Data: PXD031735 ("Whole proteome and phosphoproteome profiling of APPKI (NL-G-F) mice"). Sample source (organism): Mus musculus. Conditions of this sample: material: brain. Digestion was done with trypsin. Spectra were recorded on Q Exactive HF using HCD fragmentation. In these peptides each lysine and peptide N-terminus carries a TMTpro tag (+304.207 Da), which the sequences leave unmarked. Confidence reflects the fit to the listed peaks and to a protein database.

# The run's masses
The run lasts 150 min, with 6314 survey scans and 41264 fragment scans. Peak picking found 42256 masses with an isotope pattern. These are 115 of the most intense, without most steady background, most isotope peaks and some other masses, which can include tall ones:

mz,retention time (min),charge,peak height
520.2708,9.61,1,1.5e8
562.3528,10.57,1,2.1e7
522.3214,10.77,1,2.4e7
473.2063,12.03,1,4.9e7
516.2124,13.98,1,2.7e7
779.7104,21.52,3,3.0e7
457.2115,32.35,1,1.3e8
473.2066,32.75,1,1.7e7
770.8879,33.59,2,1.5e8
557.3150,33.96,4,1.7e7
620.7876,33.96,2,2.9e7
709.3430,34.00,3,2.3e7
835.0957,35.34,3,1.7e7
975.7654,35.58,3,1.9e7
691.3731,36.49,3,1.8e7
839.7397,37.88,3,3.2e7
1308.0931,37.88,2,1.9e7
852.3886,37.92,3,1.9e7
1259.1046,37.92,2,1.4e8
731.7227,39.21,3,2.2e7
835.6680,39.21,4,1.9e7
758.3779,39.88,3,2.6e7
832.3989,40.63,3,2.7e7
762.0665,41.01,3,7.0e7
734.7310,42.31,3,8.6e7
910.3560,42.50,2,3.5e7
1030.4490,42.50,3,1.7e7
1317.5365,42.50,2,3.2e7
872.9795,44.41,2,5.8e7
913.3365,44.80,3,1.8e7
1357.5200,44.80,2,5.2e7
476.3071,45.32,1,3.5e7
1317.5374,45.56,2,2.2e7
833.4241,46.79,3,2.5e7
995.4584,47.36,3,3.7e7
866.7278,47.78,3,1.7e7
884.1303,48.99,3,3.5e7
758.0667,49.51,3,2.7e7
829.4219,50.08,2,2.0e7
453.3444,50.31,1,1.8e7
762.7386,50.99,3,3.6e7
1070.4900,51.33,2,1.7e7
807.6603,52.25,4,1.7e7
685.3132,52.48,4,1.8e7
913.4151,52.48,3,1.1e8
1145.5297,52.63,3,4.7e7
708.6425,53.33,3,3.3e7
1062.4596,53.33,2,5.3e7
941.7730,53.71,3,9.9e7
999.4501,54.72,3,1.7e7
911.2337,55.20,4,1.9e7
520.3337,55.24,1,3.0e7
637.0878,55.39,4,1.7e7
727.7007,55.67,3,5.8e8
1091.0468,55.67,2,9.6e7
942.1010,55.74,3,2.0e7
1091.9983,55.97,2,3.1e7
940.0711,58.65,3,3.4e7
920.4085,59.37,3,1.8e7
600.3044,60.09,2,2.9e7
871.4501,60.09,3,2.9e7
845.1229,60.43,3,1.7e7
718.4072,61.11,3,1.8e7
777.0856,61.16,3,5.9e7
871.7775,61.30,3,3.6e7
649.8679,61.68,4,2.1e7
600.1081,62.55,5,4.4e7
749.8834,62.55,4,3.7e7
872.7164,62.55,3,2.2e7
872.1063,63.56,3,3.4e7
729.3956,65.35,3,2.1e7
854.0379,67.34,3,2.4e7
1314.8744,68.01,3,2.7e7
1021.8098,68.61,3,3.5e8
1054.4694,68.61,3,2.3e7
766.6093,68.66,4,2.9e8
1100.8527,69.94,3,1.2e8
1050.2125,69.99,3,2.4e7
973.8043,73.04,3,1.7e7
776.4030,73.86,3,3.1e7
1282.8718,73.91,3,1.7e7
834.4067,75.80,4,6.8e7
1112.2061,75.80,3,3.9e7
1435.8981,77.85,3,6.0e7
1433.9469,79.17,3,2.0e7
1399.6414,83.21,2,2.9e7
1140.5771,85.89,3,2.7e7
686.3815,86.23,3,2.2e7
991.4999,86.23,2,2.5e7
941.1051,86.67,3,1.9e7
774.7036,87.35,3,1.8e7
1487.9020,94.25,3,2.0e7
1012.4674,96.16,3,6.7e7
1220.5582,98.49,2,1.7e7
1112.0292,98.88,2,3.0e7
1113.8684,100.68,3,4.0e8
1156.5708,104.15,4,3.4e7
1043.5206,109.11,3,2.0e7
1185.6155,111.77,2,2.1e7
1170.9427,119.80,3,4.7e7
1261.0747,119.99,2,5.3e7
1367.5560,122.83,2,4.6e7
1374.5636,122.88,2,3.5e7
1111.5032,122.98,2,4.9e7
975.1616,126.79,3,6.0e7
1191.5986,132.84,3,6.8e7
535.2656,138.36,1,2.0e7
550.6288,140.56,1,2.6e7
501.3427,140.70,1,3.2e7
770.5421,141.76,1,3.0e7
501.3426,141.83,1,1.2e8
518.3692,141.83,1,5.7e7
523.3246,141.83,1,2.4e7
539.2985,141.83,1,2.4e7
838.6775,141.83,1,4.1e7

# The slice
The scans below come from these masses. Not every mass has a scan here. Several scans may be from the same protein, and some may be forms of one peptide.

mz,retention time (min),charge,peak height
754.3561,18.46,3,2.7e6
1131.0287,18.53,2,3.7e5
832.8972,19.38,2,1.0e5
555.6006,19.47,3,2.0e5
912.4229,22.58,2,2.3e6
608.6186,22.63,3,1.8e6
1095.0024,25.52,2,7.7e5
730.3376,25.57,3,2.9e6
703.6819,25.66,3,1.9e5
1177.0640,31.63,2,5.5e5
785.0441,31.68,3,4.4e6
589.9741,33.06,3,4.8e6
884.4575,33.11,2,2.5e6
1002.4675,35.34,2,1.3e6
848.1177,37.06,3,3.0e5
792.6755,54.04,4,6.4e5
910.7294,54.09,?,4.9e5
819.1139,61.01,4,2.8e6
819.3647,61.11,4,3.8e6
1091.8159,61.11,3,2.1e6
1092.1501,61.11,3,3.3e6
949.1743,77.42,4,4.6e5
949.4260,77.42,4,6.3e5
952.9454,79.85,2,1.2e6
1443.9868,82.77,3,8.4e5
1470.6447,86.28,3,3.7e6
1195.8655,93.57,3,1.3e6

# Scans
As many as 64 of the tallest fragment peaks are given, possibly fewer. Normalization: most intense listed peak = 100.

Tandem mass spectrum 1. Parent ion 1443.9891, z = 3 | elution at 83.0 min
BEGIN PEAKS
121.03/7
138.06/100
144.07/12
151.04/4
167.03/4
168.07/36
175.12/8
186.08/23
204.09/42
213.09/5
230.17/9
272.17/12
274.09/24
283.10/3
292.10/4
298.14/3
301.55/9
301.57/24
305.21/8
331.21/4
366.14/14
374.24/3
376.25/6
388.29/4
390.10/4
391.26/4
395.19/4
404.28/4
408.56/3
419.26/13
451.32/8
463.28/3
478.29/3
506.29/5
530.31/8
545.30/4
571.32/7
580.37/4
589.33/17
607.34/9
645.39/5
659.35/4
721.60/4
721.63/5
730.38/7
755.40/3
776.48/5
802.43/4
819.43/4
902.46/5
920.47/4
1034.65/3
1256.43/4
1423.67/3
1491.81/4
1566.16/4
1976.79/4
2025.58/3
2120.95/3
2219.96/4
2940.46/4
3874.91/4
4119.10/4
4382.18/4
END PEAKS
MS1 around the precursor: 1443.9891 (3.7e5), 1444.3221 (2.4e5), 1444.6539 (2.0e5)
Leading candidate: NSTPSEPDS(+79.97)GQGPPAEEEEGEEEAAKEEAEAQGVR selected as M+1 - 80%; NSTPS(+79.97)EPDSGQGPPAEEEEGEEEAAKEEAEAQGVR selected as M+1 - 5%
Positional isomers that this scan does not fully resolve.
Protein: Hepatoma-derived growth factor (Hdgf, P51859)
Fragment annotation (top candidate): 175.12 (y1+), 305.21 (tag ion), 331.21 (y3+), 391.26 (a1+), 419.26 (b1+), 478.29 (a2+), 506.29 (b2+), 530.31 (y5+), 589.33 (b3-H2O+), 607.34 (b3+), 659.35 (y6+), 730.38 (y7+), 902.46 (b6-H2O+), 920.47 (b6+), 1491.81 (y11+)

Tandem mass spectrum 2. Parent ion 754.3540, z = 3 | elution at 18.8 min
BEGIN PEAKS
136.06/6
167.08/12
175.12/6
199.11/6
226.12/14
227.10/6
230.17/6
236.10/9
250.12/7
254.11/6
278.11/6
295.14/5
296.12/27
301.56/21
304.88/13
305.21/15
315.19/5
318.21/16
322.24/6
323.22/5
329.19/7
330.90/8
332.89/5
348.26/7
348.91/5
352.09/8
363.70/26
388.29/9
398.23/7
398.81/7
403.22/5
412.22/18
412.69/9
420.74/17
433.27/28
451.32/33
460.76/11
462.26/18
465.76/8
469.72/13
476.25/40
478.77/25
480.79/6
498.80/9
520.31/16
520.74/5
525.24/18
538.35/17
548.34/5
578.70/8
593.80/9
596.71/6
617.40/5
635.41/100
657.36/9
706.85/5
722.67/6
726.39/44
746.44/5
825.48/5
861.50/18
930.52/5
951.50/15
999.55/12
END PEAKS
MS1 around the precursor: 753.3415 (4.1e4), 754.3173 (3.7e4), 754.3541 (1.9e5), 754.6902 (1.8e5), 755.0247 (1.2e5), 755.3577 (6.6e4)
Leading candidate: QSHS(+79.97)PQPSS(+79.97)PEPSK - 95%
Protein: Junctophilin-1 (Jph1, Q9ET80)
Fragment annotation: 199.11 (int(PE-CO)), 226.12 (int(PQ)), 227.10 (int(PE)), 305.21 (tag ion), 318.21 (y3++), 329.19 (b3++), 352.09 (int(PSS(+79.97))), 363.70 (b4-H3PO4++), 412.22 (b5-H3PO4++), 412.69 (b4++), 433.27 (b1+), 451.32 (y1+), 465.76 (y6-H3PO4++), 476.25 (b6-H3PO4++), 520.31 (b2+), 525.24 (b6++), 538.35 (y2+), 617.40 (y3-H2O+), 635.41 (y3+), 657.36 (b3+), 726.39 (b4-H3PO4+), 746.44 (y4-H2O+), 861.50 (y5+), 930.52 (y6-H3PO4+), 951.50 (b6-H3PO4+)

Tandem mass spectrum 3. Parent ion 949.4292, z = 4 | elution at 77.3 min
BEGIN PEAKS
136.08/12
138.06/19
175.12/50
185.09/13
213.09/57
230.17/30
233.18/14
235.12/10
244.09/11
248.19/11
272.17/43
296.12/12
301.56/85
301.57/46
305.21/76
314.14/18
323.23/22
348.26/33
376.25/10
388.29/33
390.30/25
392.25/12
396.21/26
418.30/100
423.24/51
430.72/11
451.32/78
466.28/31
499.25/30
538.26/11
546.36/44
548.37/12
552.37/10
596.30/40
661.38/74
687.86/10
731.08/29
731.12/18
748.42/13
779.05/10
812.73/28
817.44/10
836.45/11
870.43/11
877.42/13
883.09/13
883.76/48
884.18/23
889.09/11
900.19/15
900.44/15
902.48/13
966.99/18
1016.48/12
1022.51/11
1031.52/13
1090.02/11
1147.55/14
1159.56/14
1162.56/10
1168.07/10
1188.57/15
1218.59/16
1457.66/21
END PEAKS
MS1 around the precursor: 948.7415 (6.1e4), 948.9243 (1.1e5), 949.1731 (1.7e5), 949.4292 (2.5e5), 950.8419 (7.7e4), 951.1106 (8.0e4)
Leading candidate: LQDSSDPDTGSEEEVSSRLS(+79.97)PPHS(+79.97)PRDFTR selected as M+2 - 45%; LQDSSDPDTGSEEEVSS(+79.97)RLSPPHS(+79.97)PRDFTR selected as M+2 - 10%; LQDSSDPDTGS(+79.97)EEEVSSRLSPPHS(+79.97)PRDFTR selected as M+2 - 10%; LQDSSDPDTGSEEEVS(+79.97)SRLSPPHS(+79.97)PRDFTR selected as M+2 - 10%
Positional isomers that this scan does not fully resolve.
Protein: Rho guanine nucleotide exchange factor 2 (Arhgef2, Q60875), if the peptide is right
Fragment annotation (top candidate): 175.12 (y1+), 296.12 (int(PDT-H2O)), 305.21 (tag ion), 314.14 (int(PDT)), 390.30 (a1+), 396.21 (y6++), 418.30 (b1+), 423.24 (y3+), 430.72 (y7-H3PO4++), 499.25 (y8-H3PO4++), 538.26 (y4+), 546.36 (b2+), 596.30 (y10-H3PO4++), 661.38 (b3+), 748.42 (b4+), 817.44 (b5-H2O+), 1162.56 (b8+)

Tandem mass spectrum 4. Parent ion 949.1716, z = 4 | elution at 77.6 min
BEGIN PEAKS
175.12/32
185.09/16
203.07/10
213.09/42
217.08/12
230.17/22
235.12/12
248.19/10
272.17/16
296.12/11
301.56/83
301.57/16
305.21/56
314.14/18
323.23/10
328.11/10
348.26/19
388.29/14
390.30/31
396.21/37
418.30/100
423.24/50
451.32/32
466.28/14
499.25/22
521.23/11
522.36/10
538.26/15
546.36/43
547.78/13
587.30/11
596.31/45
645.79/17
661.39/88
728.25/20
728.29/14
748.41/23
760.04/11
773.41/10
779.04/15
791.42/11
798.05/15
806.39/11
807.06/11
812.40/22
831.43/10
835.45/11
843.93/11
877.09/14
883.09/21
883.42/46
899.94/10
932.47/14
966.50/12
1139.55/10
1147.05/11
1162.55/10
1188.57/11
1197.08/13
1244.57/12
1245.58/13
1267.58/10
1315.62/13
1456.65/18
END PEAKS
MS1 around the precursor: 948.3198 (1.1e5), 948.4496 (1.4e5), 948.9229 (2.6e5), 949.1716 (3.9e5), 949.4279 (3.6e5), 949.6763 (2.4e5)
Leading candidate: LQDSSDPDTGSEEEVSSRLS(+79.97)PPHS(+79.97)PRDFTR selected as M+1 - 45%; LQDSSDPDTGS(+79.97)EEEVSSRLSPPHS(+79.97)PRDFTR selected as M+1 - 10%; LQDSSDPDTGSEEEVSS(+79.97)RLSPPHS(+79.97)PRDFTR selected as M+1 - 10%; LQDSSDPDTGSEEEVS(+79.97)SRLSPPHS(+79.97)PRDFTR selected as M+1 - 10%
Positional isomers that this scan does not fully resolve.
Protein: Rho guanine nucleotide exchange factor 2 (Arhgef2, Q60875), if the peptide is right
Fragment annotation (top candidate): 175.12 (y1+), 185.09 (int(DP-CO)), 203.07 (int(DS)), 213.09 (int(DP)), 217.08 (int(DT)), 235.12 (int(PH)), 296.12 (int(PDT-H2O)), 305.21 (tag ion), 314.14 (int(PDT)), 328.11 (int(DPD)), 390.30 (a1+), 396.21 (y6++), 418.30 (b1+), 423.24 (y3+), 499.25 (y8-H3PO4++), 521.23 (y4-NH3+), 538.26 (y4+), 546.36 (b2+), 547.78 (y9-H3PO4++), 596.31 (y10-H3PO4++), 661.39 (b3+), 748.41 (b4+), 773.41 (y6-H2O+), 791.42 (y6+), 835.45 (b5+), 932.47 (b6-H2O+), 1162.55 (b8+)

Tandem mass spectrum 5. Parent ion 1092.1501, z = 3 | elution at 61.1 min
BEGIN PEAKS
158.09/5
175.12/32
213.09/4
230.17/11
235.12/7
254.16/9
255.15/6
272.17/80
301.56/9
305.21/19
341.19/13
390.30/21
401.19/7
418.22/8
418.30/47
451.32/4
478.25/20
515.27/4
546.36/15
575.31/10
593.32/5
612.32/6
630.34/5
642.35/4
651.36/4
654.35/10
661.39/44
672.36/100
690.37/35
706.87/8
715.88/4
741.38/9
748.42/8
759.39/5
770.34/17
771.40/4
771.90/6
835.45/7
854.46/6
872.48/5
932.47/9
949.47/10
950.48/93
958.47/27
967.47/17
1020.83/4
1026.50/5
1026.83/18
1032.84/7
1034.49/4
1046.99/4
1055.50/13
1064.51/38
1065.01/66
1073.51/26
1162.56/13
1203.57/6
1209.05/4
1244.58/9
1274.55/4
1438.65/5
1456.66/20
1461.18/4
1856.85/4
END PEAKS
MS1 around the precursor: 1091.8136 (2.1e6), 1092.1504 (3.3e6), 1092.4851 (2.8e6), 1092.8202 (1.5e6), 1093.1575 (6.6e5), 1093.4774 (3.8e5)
Leading candidate: LQDSSDPDTGS(+79.97)EEEVSSRLSPPHS(+79.97)PR selected as M+1 - 50%; LQDSSDPDT(+79.97)GSEEEVSSRLSPPHS(+79.97)PR selected as M+1 - 45%
Positional isomers that this scan does not fully resolve.
Protein: Rho guanine nucleotide exchange factor 2 (Arhgef2, Q60875)
Fragment annotation (top candidate): 158.09 (y1-NH3+), 175.12 (y1+), 213.09 (int(DP)), 235.12 (int(PH)), 254.16 (y2-H2O+), 255.15 (y2-NH3+), 272.17 (y2+), 305.21 (tag ion), 341.19 (y3-H3PO4+), 390.30 (a1+), 418.30 (b1+), 478.25 (y4-H3PO4+), 546.36 (b2+), 575.31 (y5-H3PO4+), 651.36 (y12-H3PO4++), 661.39 (b3+), 672.36 (y6-H3PO4+), 715.88 (y13-H3PO4++), 748.42 (b4+), 759.39 (y7-H3PO4+), 770.34 (y6+), 835.45 (b5+), 872.48 (y8-H3PO4+), 932.47 (b6-H2O+), 950.48 (b6+), 1162.56 (b8+), 1203.57 (b20-H3PO4++)

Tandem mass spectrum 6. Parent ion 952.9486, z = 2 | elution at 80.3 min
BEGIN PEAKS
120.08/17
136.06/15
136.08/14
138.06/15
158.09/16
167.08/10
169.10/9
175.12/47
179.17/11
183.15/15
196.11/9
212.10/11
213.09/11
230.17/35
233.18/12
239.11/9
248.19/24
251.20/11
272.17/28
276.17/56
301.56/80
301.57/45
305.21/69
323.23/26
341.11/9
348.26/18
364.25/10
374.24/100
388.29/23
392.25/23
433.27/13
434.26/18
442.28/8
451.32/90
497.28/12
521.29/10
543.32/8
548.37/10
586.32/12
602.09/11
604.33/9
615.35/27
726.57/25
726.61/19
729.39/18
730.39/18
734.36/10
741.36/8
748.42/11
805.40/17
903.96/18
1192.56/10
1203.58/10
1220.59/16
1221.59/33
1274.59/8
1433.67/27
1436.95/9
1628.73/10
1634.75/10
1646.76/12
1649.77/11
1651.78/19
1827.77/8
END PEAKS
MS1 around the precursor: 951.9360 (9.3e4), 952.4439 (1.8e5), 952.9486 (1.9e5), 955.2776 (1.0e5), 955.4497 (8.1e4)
Leading candidate: S(+79.97)PDFTNENPLETR selected as M+1 - 70%
Protein: Sodium/potassium-transporting ATPase subunit alpha-1 (Atp1a1, Q8VDN2), if the peptide is right
Fragment annotation: 120.08 (Imm-F), 158.09 (y1-NH3+), 175.12 (y1+), 276.17 (y2+), 305.21 (tag ion), 586.32 (b3-H3PO4+), 615.35 (y5+), 729.39 (y6+), 730.39 (y6+ isotope), 1220.59 (y10+), 1221.59 (y10+ isotope), 1628.73 (b11+)

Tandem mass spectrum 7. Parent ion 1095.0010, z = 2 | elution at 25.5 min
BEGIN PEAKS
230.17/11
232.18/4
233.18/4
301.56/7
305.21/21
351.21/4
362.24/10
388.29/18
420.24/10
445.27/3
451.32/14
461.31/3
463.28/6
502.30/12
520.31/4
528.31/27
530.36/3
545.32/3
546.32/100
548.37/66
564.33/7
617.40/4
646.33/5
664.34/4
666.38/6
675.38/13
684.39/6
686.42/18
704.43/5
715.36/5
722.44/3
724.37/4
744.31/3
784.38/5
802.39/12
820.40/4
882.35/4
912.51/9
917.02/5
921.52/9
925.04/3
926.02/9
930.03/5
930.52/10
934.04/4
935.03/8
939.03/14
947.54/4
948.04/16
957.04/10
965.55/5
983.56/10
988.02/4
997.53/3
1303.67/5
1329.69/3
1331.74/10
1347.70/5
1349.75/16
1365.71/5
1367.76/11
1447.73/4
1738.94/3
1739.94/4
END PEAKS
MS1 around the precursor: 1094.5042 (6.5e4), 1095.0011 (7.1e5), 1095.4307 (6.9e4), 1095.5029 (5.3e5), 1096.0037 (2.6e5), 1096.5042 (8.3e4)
Leading candidate: GTT(+79.97)PPRS(+79.97)PESS(+79.97)PK - 95%
Protein: Junctophilin-1 (Jph1, Q9ET80)
Fragment annotation: 305.21 (tag ion), 351.21 (int(PPR)), 362.24 (b1+), 445.27 (b2-H2O+), 451.32 (y1+), 463.28 (b2+), 530.36 (y2-H2O+), 546.32 (b3-H3PO4+), 548.37 (y2+), 617.40 (y3-H3PO4+), 704.43 (y4-H3PO4+), 724.37 (y10-H3PO4++), 744.31 (int(PPRS(+79.97)PE)), 820.40 (b5-H2O+), 930.52 (y6-H3PO4+), 1447.73 (y10-H3PO4+)

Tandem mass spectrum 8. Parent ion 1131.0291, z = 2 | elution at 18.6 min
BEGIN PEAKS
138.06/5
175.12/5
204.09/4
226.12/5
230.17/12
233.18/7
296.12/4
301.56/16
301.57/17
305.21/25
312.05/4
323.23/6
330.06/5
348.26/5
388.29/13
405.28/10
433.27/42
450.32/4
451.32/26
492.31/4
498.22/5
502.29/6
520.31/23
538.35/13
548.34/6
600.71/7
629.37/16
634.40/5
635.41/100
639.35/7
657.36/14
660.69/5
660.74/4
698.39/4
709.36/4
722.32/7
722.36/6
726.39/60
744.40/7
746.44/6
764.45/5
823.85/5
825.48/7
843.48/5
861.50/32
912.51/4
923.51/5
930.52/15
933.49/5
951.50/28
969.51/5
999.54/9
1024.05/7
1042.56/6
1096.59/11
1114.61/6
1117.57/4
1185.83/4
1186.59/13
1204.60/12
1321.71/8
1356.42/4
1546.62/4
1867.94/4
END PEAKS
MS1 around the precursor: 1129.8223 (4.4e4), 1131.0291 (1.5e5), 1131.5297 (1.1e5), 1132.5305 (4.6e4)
Same neutral mass as scan 2, at another charge and at about the same time. A modification may sit on another residue here, which would move the fragments between the two sites. Recurring here: scan 2's b1+, b2+, b3+, y1+, y2+, y3+ and y5+.
Leading candidate: QSHSPQPS(+79.97)S(+79.97)PEPSK - 75%; QSHS(+79.97)PQPSS(+79.97)PEPSK - 25%
Positional isomers that this scan does not fully resolve.
Protein: Junctophilin-1 (Jph1, Q9ET80)
Fragment annotation (top candidate): 226.12 (int(PQ)), 305.21 (tag ion), 405.28 (a1+), 433.27 (b1+), 451.32 (y1+), 492.31 (a2+), 502.29 (b2-H2O+), 520.31 (b2+), 538.35 (y2+), 629.37 (a3+), 635.41 (y3+), 639.35 (b3-H2O+), 657.36 (b3+), 726.39 (b4-H2O+), 744.40 (b4+), 746.44 (y4-H2O+), 764.45 (y4+), 843.48 (y5-H2O+), 861.50 (y5+), 930.52 (y6-H3PO4+), 951.50 (b6-H2O+), 969.51 (b6+)

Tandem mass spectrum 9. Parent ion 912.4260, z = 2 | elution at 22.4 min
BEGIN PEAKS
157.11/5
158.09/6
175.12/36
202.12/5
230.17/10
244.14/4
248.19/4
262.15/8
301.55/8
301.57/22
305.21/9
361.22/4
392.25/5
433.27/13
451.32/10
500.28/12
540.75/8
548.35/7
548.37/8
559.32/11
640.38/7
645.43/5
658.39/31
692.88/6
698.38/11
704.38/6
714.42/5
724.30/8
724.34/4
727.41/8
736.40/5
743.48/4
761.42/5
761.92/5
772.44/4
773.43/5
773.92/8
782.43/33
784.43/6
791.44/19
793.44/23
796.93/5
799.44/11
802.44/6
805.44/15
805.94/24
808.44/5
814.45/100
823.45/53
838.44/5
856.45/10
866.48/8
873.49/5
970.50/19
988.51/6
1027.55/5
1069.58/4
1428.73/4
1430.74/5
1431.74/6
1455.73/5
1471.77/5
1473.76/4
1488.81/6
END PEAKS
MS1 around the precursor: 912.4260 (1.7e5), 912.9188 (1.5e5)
Leading candidate: QGS(+79.97)GRES(+79.97)PSLVSR - 70%; QGS(+79.97)GRESPS(+79.97)LVSR - 20%; QGS(+79.97)GRESPSLVS(+79.97)R - 5%
Positional isomers that this scan does not fully resolve.
Protein: Ataxin-2-like protein (Atxn2l, Q7TQH0)
Fragment annotation (top candidate): 157.11 (y1-H2O+), 158.09 (y1-NH3+), 175.12 (y1+), 244.14 (y2-H2O+), 262.15 (y2+), 305.21 (tag ion), 361.22 (y3+), 433.27 (b1+), 559.32 (b3-H3PO4+), 640.38 (y6-H2O+), 658.39 (y6+), 727.41 (y7-H3PO4+), 772.44 (b5-H3PO4+), 856.45 (y8-H3PO4+), 1069.58 (y10-H3PO4+)

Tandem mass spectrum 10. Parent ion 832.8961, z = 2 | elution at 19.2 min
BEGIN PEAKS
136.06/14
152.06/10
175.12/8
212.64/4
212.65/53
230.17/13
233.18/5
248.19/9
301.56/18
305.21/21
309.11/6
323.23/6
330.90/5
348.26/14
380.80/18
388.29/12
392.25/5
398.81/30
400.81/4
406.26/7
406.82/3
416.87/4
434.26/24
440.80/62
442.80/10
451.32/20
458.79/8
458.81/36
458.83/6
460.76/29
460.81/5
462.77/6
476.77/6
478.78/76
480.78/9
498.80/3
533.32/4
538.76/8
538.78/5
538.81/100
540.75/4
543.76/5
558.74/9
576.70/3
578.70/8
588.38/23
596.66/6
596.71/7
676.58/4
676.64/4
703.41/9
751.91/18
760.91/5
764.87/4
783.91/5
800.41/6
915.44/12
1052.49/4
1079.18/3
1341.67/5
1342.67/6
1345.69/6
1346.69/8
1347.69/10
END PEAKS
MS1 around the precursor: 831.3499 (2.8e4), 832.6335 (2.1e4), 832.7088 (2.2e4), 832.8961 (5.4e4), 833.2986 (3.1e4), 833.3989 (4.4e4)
Leading candidate: EVS(+79.97)M(+15.99)DDHK - 90%
Protein: Sodium/potassium-transporting ATPase subunit alpha-1 (Atp1a1, Q8VDN2)
Fragment annotation: 305.21 (tag ion), 406.26 (a1+), 434.26 (b1+), 451.32 (y1+), 533.32 (b2+), 588.38 (y2+), 703.41 (y3+), 783.91 (p-H3PO4++)

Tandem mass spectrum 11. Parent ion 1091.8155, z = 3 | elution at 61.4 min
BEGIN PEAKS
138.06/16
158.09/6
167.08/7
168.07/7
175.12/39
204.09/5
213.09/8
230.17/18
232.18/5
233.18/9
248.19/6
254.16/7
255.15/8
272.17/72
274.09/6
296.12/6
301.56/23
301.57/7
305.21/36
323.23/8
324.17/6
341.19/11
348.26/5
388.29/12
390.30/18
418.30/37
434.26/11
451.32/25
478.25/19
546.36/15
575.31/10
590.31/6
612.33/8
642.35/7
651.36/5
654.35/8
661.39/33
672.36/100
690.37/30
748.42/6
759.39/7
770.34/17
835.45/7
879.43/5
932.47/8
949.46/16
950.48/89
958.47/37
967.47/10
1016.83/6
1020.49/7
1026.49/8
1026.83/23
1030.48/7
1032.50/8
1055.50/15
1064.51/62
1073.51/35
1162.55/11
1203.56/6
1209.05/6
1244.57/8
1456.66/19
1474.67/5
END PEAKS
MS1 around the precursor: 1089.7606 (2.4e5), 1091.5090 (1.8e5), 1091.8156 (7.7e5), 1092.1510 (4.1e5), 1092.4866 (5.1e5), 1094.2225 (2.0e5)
Leading candidate: LQDSSDPDT(+79.97)GSEEEVSSRLSPPHS(+79.97)PR - 35%; LQDSSDPDTGS(+79.97)EEEVSSRLSPPHS(+79.97)PR - 35%; LQDSSDPDTGSEEEVSSRLS(+79.97)PPHS(+79.97)PR - 10%; LQDSSDPDTGSEEEVSS(+79.97)RLSPPHS(+79.97)PR - 5%
Positional isomers that this scan does not fully resolve.
Protein: Rho guanine nucleotide exchange factor 2 (Arhgef2, Q60875)
Fragment annotation (top candidate): 158.09 (y1-NH3+), 175.12 (y1+), 213.09 (int(DP)), 254.16 (y2-H2O+), 255.15 (y2-NH3+), 272.17 (y2+), 305.21 (tag ion), 341.19 (y3-H3PO4+), 390.30 (a1+), 418.30 (b1+), 478.25 (y4-H3PO4+), 546.36 (b2+), 575.31 (y5-H3PO4+), 651.36 (y12-H3PO4++), 661.39 (b3+), 672.36 (y6-H3PO4+), 748.42 (b4+), 759.39 (y7-H3PO4+), 770.34 (y6+), 835.45 (b5+), 932.47 (b6-H2O+), 950.48 (b6+), 1162.55 (b8+), 1203.56 (b20-H3PO4++)

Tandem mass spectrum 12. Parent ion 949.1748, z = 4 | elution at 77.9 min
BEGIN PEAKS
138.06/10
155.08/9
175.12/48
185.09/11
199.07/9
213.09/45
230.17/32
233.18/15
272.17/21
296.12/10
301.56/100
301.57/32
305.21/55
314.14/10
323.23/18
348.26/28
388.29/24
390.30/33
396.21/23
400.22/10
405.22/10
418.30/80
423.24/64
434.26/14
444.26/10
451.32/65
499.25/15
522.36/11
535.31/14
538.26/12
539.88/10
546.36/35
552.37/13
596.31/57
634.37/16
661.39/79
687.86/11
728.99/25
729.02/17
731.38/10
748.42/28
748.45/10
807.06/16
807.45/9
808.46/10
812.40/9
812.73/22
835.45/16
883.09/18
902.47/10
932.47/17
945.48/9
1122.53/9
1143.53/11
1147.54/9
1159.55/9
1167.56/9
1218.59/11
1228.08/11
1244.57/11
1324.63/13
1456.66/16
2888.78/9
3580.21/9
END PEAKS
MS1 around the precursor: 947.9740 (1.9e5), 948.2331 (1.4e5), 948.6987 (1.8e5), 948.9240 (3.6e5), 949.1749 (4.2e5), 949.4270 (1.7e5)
Leading candidate: LQDSSDPDTGSEEEVSSRLS(+79.97)PPHS(+79.97)PRDFTR selected as M+1 - 50%; LQDSSDPDTGSEEEVSS(+79.97)RLSPPHS(+79.97)PRDFTR selected as M+1 - 10%; LQDSSDPDTGS(+79.97)EEEVSSRLSPPHS(+79.97)PRDFTR selected as M+1 - 10%; LQDSSDPDTGSEEEVS(+79.97)SRLSPPHS(+79.97)PRDFTR selected as M+1 - 10%
Positional isomers that this scan does not fully resolve.
Protein: Rho guanine nucleotide exchange factor 2 (Arhgef2, Q60875), if the peptide is right
Fragment annotation (top candidate): 175.12 (y1+), 296.12 (int(PDT-H2O)), 305.21 (tag ion), 314.14 (int(PDT)), 390.30 (a1+), 396.21 (y6++), 405.22 (y3-H2O+), 418.30 (b1+), 423.24 (y3+), 444.26 (int(SSRL)), 499.25 (y8-H3PO4++), 538.26 (y4+), 546.36 (b2+), 596.31 (y10-H3PO4++), 661.39 (b3+), 731.38 (b4-NH3+), 748.42 (b4+), 807.45 (a5+), 808.46 (a5+ isotope), 835.45 (b5+), 932.47 (b6-H2O+)

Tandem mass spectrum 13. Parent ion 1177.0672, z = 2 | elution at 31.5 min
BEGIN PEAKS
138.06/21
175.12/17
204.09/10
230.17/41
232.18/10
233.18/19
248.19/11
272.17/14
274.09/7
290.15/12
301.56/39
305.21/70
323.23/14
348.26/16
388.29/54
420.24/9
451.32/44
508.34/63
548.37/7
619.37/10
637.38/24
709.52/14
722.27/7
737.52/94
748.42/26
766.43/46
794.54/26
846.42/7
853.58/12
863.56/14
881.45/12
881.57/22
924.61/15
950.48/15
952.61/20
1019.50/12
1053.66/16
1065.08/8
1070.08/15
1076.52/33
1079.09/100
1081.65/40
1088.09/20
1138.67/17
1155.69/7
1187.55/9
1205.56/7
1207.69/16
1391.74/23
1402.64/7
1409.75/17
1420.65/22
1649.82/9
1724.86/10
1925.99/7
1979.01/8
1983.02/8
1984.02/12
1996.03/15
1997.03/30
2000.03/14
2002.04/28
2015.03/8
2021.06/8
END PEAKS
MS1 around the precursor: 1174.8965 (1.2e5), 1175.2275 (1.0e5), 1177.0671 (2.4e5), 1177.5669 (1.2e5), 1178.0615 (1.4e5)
Leading candidate: KGSAEGS(+79.97)S(+79.97)DEEGK - 99%
Protein: Hepatoma-derived growth factor (Hdgf, P51859)
Fragment annotation: 305.21 (tag ion), 451.32 (y1+), 508.34 (y2+), 619.37 (y3-H2O+), 637.38 (y3+), 709.52 (a1+), 737.52 (b1+), 748.42 (y4-H2O+), 766.43 (y4+), 794.54 (b2+), 853.58 (a3+), 863.56 (b3-H2O+), 881.45 (y5+), 881.57 (b3+), 924.61 (a4+), 950.48 (y6-H3PO4+), 952.61 (b4+), 1053.66 (a5+), 1081.65 (b5+), 1138.67 (b6+), 1207.69 (b7-H3PO4+)

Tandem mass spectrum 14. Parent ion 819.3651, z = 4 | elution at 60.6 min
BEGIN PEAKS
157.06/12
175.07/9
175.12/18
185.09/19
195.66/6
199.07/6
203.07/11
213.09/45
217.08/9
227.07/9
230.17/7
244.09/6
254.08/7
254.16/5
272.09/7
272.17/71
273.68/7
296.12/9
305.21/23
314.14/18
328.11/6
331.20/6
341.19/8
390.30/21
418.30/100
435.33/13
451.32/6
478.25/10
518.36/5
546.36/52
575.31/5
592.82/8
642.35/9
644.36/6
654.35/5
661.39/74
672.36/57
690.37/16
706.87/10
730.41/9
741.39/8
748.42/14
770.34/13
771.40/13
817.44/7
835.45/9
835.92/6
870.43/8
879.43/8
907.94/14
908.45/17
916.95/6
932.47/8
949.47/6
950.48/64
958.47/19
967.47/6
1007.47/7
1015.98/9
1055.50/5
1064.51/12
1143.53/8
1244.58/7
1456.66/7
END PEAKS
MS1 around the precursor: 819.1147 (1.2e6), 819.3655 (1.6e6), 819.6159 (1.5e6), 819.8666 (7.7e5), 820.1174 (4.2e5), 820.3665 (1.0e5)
Leading candidate: LQDSSDPDTGSEEEVSSRLS(+79.97)PPHS(+79.97)PR selected as M+1 - 55%; LQDSSDPDT(+79.97)GSEEEVSSRLSPPHS(+79.97)PR selected as M+1 - 30%; LQDSSDPDTGSEEEVSS(+79.97)RLSPPHS(+79.97)PR selected as M+1 - 5%; LQDSSDPDTGSEEEVS(+79.97)SRLSPPHS(+79.97)PR selected as M+1 - 5%
Positional isomers that this scan does not fully resolve.
Protein: Rho guanine nucleotide exchange factor 2 (Arhgef2, Q60875)
Fragment annotation (top candidate): 157.06 (int(SS-H2O)), 175.07 (int(SS)), 175.12 (y1+), 185.09 (int(DP-CO)), 199.07 (int(DT-H2O)), 203.07 (int(DS)), 213.09 (int(DP)), 217.08 (int(DT)), 244.09 (int(QD)), 254.16 (y2-H2O+), 272.17 (y2+), 296.12 (int(PDT-H2O)), 305.21 (tag ion), 314.14 (int(PDT)), 328.11 (int(DPD)), 341.19 (y3-H3PO4+), 390.30 (a1+), 418.30 (b1+), 478.25 (y4-H3PO4+), 518.36 (a2+), 546.36 (b2+), 575.31 (y5-H3PO4+), 644.36 (b3-NH3+), 661.39 (b3+), 672.36 (y6-H3PO4+), 730.41 (b4-H2O+), 748.42 (b4+), 770.34 (y6+), 817.44 (b5-H2O+), 835.45 (b5+), 932.47 (b6-H2O+), 950.48 (b6+)

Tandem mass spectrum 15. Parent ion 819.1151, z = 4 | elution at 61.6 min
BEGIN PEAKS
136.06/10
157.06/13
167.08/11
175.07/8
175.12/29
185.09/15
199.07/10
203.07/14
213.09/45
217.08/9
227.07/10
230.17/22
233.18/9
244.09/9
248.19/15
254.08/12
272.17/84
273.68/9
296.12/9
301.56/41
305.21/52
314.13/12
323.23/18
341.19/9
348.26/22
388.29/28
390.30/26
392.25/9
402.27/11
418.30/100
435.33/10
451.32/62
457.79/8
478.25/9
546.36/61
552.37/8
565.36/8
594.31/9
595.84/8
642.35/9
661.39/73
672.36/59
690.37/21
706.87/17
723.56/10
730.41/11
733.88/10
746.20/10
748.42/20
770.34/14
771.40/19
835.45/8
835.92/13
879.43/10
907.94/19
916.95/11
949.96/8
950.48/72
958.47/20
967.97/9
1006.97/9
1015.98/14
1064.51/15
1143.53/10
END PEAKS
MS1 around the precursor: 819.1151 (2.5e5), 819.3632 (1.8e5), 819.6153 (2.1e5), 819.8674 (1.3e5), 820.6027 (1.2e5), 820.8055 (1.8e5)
Leading candidate: LQDSSDPDTGSEEEVSSRLS(+79.97)PPHS(+79.97)PR - 50%; LQDSSDPDT(+79.97)GSEEEVSSRLSPPHS(+79.97)PR - 25%; LQDSSDPDTGSEEEVSS(+79.97)RLSPPHS(+79.97)PR - 5%; LQDSSDPDTGSEEEVS(+79.97)SRLSPPHS(+79.97)PR - 5%
Positional isomers that this scan does not fully resolve.
Protein: Rho guanine nucleotide exchange factor 2 (Arhgef2, Q60875)
Fragment annotation (top candidate): 157.06 (int(SS-H2O)), 175.07 (int(SS)), 175.12 (y1+), 185.09 (int(DP-CO)), 199.07 (int(DT-H2O)), 203.07 (int(DS)), 213.09 (int(DP)), 217.08 (int(DT)), 244.09 (int(QD)), 272.17 (y2+), 296.12 (int(PDT-H2O)), 305.21 (tag ion), 314.13 (int(PDT)), 341.19 (y3-H3PO4+), 390.30 (a1+), 418.30 (b1+), 478.25 (y4-H3PO4+), 546.36 (b2+), 661.39 (b3+), 672.36 (y6-H3PO4+), 730.41 (b4-H2O+), 748.42 (b4+), 770.34 (y6+), 835.45 (b5+), 950.48 (b6+)

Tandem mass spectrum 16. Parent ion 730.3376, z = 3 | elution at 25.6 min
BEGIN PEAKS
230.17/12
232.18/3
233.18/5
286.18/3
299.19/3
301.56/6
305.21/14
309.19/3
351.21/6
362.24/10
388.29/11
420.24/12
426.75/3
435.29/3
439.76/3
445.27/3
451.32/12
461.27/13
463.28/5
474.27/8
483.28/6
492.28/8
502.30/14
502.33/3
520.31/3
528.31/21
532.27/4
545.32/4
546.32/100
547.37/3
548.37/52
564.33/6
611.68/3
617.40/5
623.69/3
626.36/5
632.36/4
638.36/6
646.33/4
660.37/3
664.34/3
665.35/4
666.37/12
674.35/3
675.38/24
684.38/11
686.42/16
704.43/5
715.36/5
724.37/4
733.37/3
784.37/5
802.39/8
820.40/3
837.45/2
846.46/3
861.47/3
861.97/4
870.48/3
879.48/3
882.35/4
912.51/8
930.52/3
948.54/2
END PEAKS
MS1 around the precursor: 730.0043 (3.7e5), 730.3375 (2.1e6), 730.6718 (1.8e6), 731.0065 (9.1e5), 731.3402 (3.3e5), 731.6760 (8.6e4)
Same neutral mass as scan 7, at another charge and at about the same time. Shared peaks include scan 7's b1+, b2+, y1+ and y2+.
Leading candidate: GTT(+79.97)PPRS(+79.97)PESS(+79.97)PK - 95%
Protein: Junctophilin-1 (Jph1, Q9ET80)
Fragment annotation: 305.21 (tag ion), 351.21 (int(PPR)), 362.24 (b1+), 435.29 (a2+), 445.27 (b2-H2O+), 451.32 (y1+), 463.28 (b2+), 532.27 (b7-H3PO4++), 546.32 (b3-H3PO4+), 548.37 (y2+), 617.40 (y3-H3PO4+), 704.43 (y4-H3PO4+), 724.37 (y10-H3PO4++), 820.40 (b5-H2O+), 930.52 (y6-H3PO4+)

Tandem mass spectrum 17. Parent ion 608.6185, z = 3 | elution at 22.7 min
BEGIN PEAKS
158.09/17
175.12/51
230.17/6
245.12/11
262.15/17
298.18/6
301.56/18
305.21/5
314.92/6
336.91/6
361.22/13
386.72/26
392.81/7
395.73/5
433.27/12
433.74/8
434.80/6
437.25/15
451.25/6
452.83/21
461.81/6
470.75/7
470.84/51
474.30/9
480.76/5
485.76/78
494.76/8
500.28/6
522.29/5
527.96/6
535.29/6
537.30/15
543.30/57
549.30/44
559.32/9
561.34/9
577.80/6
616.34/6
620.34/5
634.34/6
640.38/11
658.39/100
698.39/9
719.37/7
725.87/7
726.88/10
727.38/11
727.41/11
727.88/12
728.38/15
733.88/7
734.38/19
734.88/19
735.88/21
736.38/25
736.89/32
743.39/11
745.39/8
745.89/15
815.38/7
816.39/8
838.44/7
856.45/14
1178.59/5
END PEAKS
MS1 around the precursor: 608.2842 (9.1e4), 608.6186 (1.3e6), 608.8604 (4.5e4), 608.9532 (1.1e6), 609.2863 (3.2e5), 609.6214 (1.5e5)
Leading candidate: QGS(+79.97)GRES(+79.97)PSLVSR - 99%
Protein: Ataxin-2-like protein (Atxn2l, Q7TQH0)
Fragment annotation: 158.09 (y1-NH3+), 175.12 (y1+), 245.12 (y2-NH3+), 262.15 (y2+), 298.18 (int(PSL)), 305.21 (tag ion), 361.22 (y3+), 386.72 (b5-H3PO4++), 433.27 (b1+), 451.25 (b6-H3PO4++), 474.30 (y4+), 535.29 (y10-H3PO4++), 559.32 (b3-H3PO4+), 561.34 (y5+), 616.34 (b4-H3PO4+), 640.38 (y6-H2O+), 658.39 (y6+), 727.41 (y7-H3PO4+), 856.45 (y8-H3PO4+)

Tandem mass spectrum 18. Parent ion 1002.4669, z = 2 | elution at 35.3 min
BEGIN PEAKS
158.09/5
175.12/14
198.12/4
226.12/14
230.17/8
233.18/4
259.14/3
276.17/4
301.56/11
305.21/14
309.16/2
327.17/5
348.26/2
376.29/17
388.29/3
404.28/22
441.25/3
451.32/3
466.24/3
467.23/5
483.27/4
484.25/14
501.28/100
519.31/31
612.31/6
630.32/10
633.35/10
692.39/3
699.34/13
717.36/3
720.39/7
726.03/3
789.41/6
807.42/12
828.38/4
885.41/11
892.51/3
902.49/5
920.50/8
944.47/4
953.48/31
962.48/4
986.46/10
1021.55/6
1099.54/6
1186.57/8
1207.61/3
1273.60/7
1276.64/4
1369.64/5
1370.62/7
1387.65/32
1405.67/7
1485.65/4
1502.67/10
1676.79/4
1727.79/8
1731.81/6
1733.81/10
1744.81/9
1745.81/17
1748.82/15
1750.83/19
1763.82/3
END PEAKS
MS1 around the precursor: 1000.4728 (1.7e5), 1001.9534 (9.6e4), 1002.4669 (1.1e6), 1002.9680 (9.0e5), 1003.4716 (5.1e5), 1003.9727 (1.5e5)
Leading candidate: VDNSSLTGES(+79.97)EPQTR - 99%
Protein: Sodium/potassium-transporting ATPase subunit alpha-1 (Atp1a1, Q8VDN2) (or a close relative)
Fragment annotation: 158.09 (y1-NH3+), 175.12 (y1+), 198.12 (int(PQ-CO)), 226.12 (int(PQ)), 259.14 (y2-NH3+), 276.17 (y2+), 305.21 (tag ion), 309.16 (int(PQT-H2O)), 327.17 (int(PQT)), 376.29 (a1+), 404.28 (b1+), 483.27 (y4-H2O+), 484.25 (y4-NH3+), 501.28 (y4+), 519.31 (b2+), 612.31 (y5-H2O+), 630.32 (y5+), 633.35 (b3+), 692.39 (a4+), 699.34 (y6-H3PO4+), 720.39 (b4+), 789.41 (b5-H2O+), 807.42 (b5+), 828.38 (y7-H3PO4+), 885.41 (y8-H3PO4+), 892.51 (a6+), 902.49 (b6-H2O+), 920.50 (b6+), 953.48 (p-H3PO4++), 986.46 (y9-H3PO4+), 1021.55 (b7+), 1099.54 (y10-H3PO4+), 1186.57 (y11-H3PO4+), 1207.61 (b9+), 1273.60 (y12-H3PO4+), 1276.64 (b10-H3PO4+), 1387.65 (y13-H3PO4+), 1405.67 (b11-H3PO4+), 1502.67 (y14-H3PO4+)

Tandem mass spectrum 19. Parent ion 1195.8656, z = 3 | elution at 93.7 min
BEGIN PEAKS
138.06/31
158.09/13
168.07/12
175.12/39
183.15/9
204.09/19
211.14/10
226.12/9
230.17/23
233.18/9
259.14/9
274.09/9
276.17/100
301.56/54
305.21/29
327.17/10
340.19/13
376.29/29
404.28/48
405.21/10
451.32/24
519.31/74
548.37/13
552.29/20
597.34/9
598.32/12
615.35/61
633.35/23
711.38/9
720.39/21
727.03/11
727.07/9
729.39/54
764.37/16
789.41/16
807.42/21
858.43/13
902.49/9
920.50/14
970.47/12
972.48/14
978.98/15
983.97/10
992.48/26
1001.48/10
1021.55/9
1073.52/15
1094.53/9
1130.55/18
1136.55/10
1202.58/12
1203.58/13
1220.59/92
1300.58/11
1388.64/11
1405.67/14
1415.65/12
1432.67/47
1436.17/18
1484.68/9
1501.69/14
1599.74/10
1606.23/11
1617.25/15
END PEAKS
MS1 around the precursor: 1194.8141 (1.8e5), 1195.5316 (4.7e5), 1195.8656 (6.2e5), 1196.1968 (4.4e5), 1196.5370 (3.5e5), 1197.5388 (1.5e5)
Leading candidate: VDNSSLTGES(+79.97)EPQTRS(+79.97)PDFTNENPLETR selected as M+1 - 90%; VDNSSLT(+79.97)GESEPQTRS(+79.97)PDFTNENPLETR selected as M+1 - 5%
Positional isomers that this scan does not fully resolve.
Protein: Sodium/potassium-transporting ATPase subunit alpha-1 (Atp1a1, Q8VDN2)
Fragment annotation (top candidate): 158.09 (y1-NH3+), 175.12 (y1+), 183.15 (int(PL-CO)), 211.14 (int(PL)), 226.12 (int(PQ)), 259.14 (y2-NH3+), 276.17 (y2+), 305.21 (tag ion), 327.17 (int(PQT)), 340.19 (int(PLE)), 376.29 (a1+), 404.28 (b1+), 405.21 (y3+), 519.31 (b2+), 597.34 (y5-H2O+), 598.32 (y5-NH3+), 615.35 (y5+), 633.35 (b3+), 711.38 (y6-H2O+), 720.39 (b4+), 729.39 (y6+), 789.41 (b5-H2O+), 807.42 (b5+), 858.43 (y7+), 902.49 (b6-H2O+), 920.50 (b6+), 972.48 (y8+), 992.48 (y17-H3PO4++), 1021.55 (b7+), 1073.52 (y9+), 1202.58 (y10-H2O+), 1203.58 (y10-H2O+ isotope), 1220.59 (y10+), 1405.67 (b11-H3PO4+), 1415.65 (y12-NH3+), 1432.67 (y12+), 1501.69 (y13-H3PO4+), 1606.23 (b26-H3PO4++)

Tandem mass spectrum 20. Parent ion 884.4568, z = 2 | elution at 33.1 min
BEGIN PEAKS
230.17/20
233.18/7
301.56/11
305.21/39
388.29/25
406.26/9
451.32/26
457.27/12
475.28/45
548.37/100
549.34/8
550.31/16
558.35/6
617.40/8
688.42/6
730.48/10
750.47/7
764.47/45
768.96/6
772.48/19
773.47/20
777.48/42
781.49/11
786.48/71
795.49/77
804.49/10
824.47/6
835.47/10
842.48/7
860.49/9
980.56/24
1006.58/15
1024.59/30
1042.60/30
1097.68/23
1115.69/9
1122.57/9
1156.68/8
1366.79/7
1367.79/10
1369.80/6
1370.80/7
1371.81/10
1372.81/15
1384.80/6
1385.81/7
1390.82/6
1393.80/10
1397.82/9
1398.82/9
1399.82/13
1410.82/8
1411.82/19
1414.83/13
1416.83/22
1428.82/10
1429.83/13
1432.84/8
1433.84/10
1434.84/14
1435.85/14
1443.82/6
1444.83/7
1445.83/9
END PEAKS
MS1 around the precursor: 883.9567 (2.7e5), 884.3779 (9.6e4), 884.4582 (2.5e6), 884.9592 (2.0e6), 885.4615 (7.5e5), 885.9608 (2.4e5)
Leading candidate: TS(+79.97)PNRLS(+79.97)PK - 99%
Protein: Zinc phosphodiesterase ELAC protein 2 (Elac2, Q80Y81)
Fragment annotation: 305.21 (tag ion), 406.26 (b1+), 451.32 (y1+), 475.28 (b2-H3PO4+), 548.37 (y2+), 549.34 (y7-H3PO4++), 617.40 (y3-H3PO4+), 730.48 (y4-H3PO4+), 835.47 (p-H3PO4++), 842.48 (b5-H3PO4+), 1097.68 (y7-H3PO4+), 1122.57 (b7-H3PO4+)

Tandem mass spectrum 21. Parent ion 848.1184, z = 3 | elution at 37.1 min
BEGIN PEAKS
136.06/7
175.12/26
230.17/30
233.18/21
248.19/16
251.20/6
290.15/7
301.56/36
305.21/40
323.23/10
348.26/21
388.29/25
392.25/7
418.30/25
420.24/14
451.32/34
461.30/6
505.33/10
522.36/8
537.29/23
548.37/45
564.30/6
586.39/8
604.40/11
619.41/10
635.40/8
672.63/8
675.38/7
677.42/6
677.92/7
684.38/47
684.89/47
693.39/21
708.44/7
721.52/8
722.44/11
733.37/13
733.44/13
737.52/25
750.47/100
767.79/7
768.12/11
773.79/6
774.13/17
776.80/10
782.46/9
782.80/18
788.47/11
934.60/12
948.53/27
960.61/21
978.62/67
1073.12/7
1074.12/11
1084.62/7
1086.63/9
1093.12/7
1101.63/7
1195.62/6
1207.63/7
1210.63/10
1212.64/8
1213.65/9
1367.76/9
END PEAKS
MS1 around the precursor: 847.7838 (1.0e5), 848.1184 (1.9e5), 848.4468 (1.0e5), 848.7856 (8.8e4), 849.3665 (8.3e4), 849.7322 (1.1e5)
Leading candidate: KGTT(+79.97)PPRS(+79.97)PESSPK selected as M+1 - 85%
Protein: Junctophilin-1 (Jph1, Q9ET80)
Fragment annotation: 305.21 (tag ion), 451.32 (y1+), 548.37 (y2+), 635.40 (y3+), 684.38 (y10-H3PO4++), 684.89 (y10-H3PO4++ isotope), 722.44 (y4+), 733.37 (y10++), 737.52 (b1+), 948.53 (y6+), 978.62 (b4-H3PO4+), 1367.76 (y10-H3PO4+)

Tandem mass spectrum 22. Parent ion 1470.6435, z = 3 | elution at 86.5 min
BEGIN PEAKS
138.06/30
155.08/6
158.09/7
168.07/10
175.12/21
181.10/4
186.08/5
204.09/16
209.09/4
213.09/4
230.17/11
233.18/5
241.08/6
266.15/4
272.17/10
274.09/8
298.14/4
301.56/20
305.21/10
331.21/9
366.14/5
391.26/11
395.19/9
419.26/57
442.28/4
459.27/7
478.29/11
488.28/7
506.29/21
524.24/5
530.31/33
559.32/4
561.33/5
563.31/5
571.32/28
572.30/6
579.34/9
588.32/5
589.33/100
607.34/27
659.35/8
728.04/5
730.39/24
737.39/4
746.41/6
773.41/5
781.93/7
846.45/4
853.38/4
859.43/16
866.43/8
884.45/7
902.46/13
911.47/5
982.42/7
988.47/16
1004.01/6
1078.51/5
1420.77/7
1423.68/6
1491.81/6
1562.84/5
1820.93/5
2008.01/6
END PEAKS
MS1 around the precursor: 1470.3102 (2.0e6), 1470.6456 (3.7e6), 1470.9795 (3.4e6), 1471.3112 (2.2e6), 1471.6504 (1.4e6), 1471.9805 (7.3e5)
Leading candidate: NSTPS(+79.97)EPDS(+79.97)GQGPPAEEEEGEEEAAKEEAEAQGVR selected as M+1 - 60%; NST(+79.97)PSEPDS(+79.97)GQGPPAEEEEGEEEAAKEEAEAQGVR selected as M+1 - 40%
Positional isomers that this scan does not fully resolve.
Protein: Hepatoma-derived growth factor (Hdgf, P51859)
Fragment annotation (top candidate): 155.08 (int(GP)), 158.09 (y1-NH3+), 175.12 (y1+), 213.09 (int(PD)), 266.15 (int(PPA)), 298.14 (int(PAE)), 305.21 (tag ion), 331.21 (y3+), 391.26 (a1+), 395.19 (int(PPAE)), 419.26 (b1+), 459.27 (y4+), 478.29 (a2+), 488.28 (b2-H2O+), 506.29 (b2+), 524.24 (int(PPAEE)), 530.31 (y5+), 579.34 (a3+), 589.33 (b3-H2O+), 607.34 (b3+), 659.35 (y6+), 730.39 (y7+), 746.41 (y11++), 773.41 (b5-H3PO4+), 781.93 (y12++), 846.45 (y13++), 853.38 (b5-H2O+), 859.43 (y8+), 902.46 (b6-H3PO4+), 982.42 (b6-H2O+), 988.47 (y9+), 1004.01 (y16++), 1420.77 (y10+), 1491.81 (y11+), 1562.84 (y12+), 1820.93 (y14+)

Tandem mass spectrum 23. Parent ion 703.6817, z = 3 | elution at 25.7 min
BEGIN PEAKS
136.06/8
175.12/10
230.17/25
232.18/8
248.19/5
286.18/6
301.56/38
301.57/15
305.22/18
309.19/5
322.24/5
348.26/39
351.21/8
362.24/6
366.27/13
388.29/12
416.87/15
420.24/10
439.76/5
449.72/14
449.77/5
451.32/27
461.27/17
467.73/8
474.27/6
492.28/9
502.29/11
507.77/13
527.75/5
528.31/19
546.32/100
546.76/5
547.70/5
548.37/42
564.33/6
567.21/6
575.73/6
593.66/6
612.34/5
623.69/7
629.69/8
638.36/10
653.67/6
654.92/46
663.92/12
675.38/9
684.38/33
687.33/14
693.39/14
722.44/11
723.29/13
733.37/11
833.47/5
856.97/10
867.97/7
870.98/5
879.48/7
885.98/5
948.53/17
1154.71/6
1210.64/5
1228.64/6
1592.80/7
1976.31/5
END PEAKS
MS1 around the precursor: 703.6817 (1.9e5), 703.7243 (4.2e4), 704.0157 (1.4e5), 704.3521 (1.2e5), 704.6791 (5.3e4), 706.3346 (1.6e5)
Relative to scan 7, this peptide measures about 79.96 Da lighter. The peaks in common include scan 7's b1+, y1+ and y2+.
Leading candidate: GTT(+79.97)PPRS(+79.97)PESSPK - 85%; GT(+79.97)TPPRS(+79.97)PESSPK - 5%
Positional isomers that this scan does not fully resolve.
Protein: Junctophilin-1 (Jph1, Q9ET80)
Fragment annotation (top candidate): 305.22 (tag ion), 351.21 (int(PPR)), 362.24 (b1+), 451.32 (y1+), 546.32 (b3-H3PO4+), 548.37 (y2+), 684.38 (y10-H3PO4++), 722.44 (y4+), 733.37 (y10++), 833.47 (y5-H2O+), 948.53 (y6+)

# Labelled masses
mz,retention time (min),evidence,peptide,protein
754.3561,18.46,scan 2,QSHS(+79.97)PQPSS(+79.97)PEPSK,Jph1
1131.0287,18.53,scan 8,QSHSPQPS(+79.97)S(+79.97)PEPSK (site uncertain),Jph1
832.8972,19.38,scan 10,EVS(+79.97)M(+15.99)DDHK,Atp1a1
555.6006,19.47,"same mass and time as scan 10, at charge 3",EVS(+79.97)M(+15.99)DDHK,Atp1a1
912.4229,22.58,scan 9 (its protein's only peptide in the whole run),QGS(+79.97)GRES(+79.97)PSLVSR (site uncertain),Atxn2l (rests on one peptide)
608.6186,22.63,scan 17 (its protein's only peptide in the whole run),QGS(+79.97)GRES(+79.97)PSLVSR,Atxn2l (rests on one peptide)
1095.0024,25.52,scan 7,GTT(+79.97)PPRS(+79.97)PESS(+79.97)PK,Jph1
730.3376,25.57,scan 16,GTT(+79.97)PPRS(+79.97)PESS(+79.97)PK,Jph1
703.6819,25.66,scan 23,GTT(+79.97)PPRS(+79.97)PESSPK (site uncertain),Jph1
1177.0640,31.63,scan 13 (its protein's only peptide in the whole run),KGSAEGS(+79.97)S(+79.97)DEEGK,Hdgf (rests on one peptide)
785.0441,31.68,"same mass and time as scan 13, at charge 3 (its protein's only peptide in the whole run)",KGSAEGS(+79.97)S(+79.97)DEEGK,Hdgf (rests on one peptide)
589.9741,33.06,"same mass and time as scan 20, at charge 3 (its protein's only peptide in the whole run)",TS(+79.97)PNRLS(+79.97)PK,Elac2 (rests on one peptide)
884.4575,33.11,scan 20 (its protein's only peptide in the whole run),TS(+79.97)PNRLS(+79.97)PK,Elac2 (rests on one peptide)
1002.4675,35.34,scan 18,VDNSSLTGES(+79.97)EPQTR,Atp1a1 (or a close relative)
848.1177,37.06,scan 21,KGTT(+79.97)PPRS(+79.97)PESSPK selected as M+1,Jph1
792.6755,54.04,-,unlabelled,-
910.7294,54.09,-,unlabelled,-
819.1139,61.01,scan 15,LQDSSDPDTGSEEEVSSRLS(+79.97)PPHS(+79.97)PR (site uncertain),Arhgef2
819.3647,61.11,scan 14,LQDSSDPDTGSEEEVSSRLS(+79.97)PPHS(+79.97)PR selected as M+1 (site uncertain),Arhgef2
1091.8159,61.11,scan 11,LQDSSDPDT(+79.97)GSEEEVSSRLSPPHS(+79.97)PR (site uncertain),Arhgef2
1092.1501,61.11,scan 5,LQDSSDPDTGS(+79.97)EEEVSSRLSPPHS(+79.97)PR selected as M+1 (site uncertain),Arhgef2
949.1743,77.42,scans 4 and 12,LQDSSDPDTGSEEEVSSRLS(+79.97)PPHS(+79.97)PRDFTR selected as M+1 (only a guess),"Arhgef2, if the peptide is right"
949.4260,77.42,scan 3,LQDSSDPDTGSEEEVSSRLS(+79.97)PPHS(+79.97)PRDFTR selected as M+2 (only a guess),"Arhgef2, if the peptide is right"
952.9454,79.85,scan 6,S(+79.97)PDFTNENPLETR selected as M+1 (uncertain),"Atp1a1, if the peptide is right"
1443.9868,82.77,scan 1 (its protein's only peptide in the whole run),NSTPSEPDS(+79.97)GQGPPAEEEEGEEEAAKEEAEAQGVR selected as M+1 (site uncertain),Hdgf (rests on one peptide)
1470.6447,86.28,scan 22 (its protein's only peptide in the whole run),NSTPS(+79.97)EPDS(+79.97)GQGPPAEEEEGEEEAAKEEAEAQGVR selected as M+1 (site uncertain),Hdgf (rests on one peptide)
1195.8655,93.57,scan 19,VDNSSLTGES(+79.97)EPQTRS(+79.97)PDFTNENPLETR selected as M+1 (site uncertain),Atp1a1

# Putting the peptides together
- Scans 1, 13 and 22: 2 peptides of Hepatoma-derived growth factor (Hdgf, P51859). These scans cover residues 126-138 and 198-232 of its 237 residues.
- Scans 2, 7, 8, 16, 21 and 23: 3 peptides of Junctophilin-1 (Jph1, Q9ET80). These scans cover residues 458-485 of its 660 residues.
- Scans 10, 18 and 19: 3 peptides of Sodium/potassium-transporting ATPase subunit alpha-1 (Atp1a1, Q8VDN2). These scans cover residues 38-45 and 213-240 of its 1023 residues. 1 of the peptides could also come from a close relative. Scan 6 may belong here too.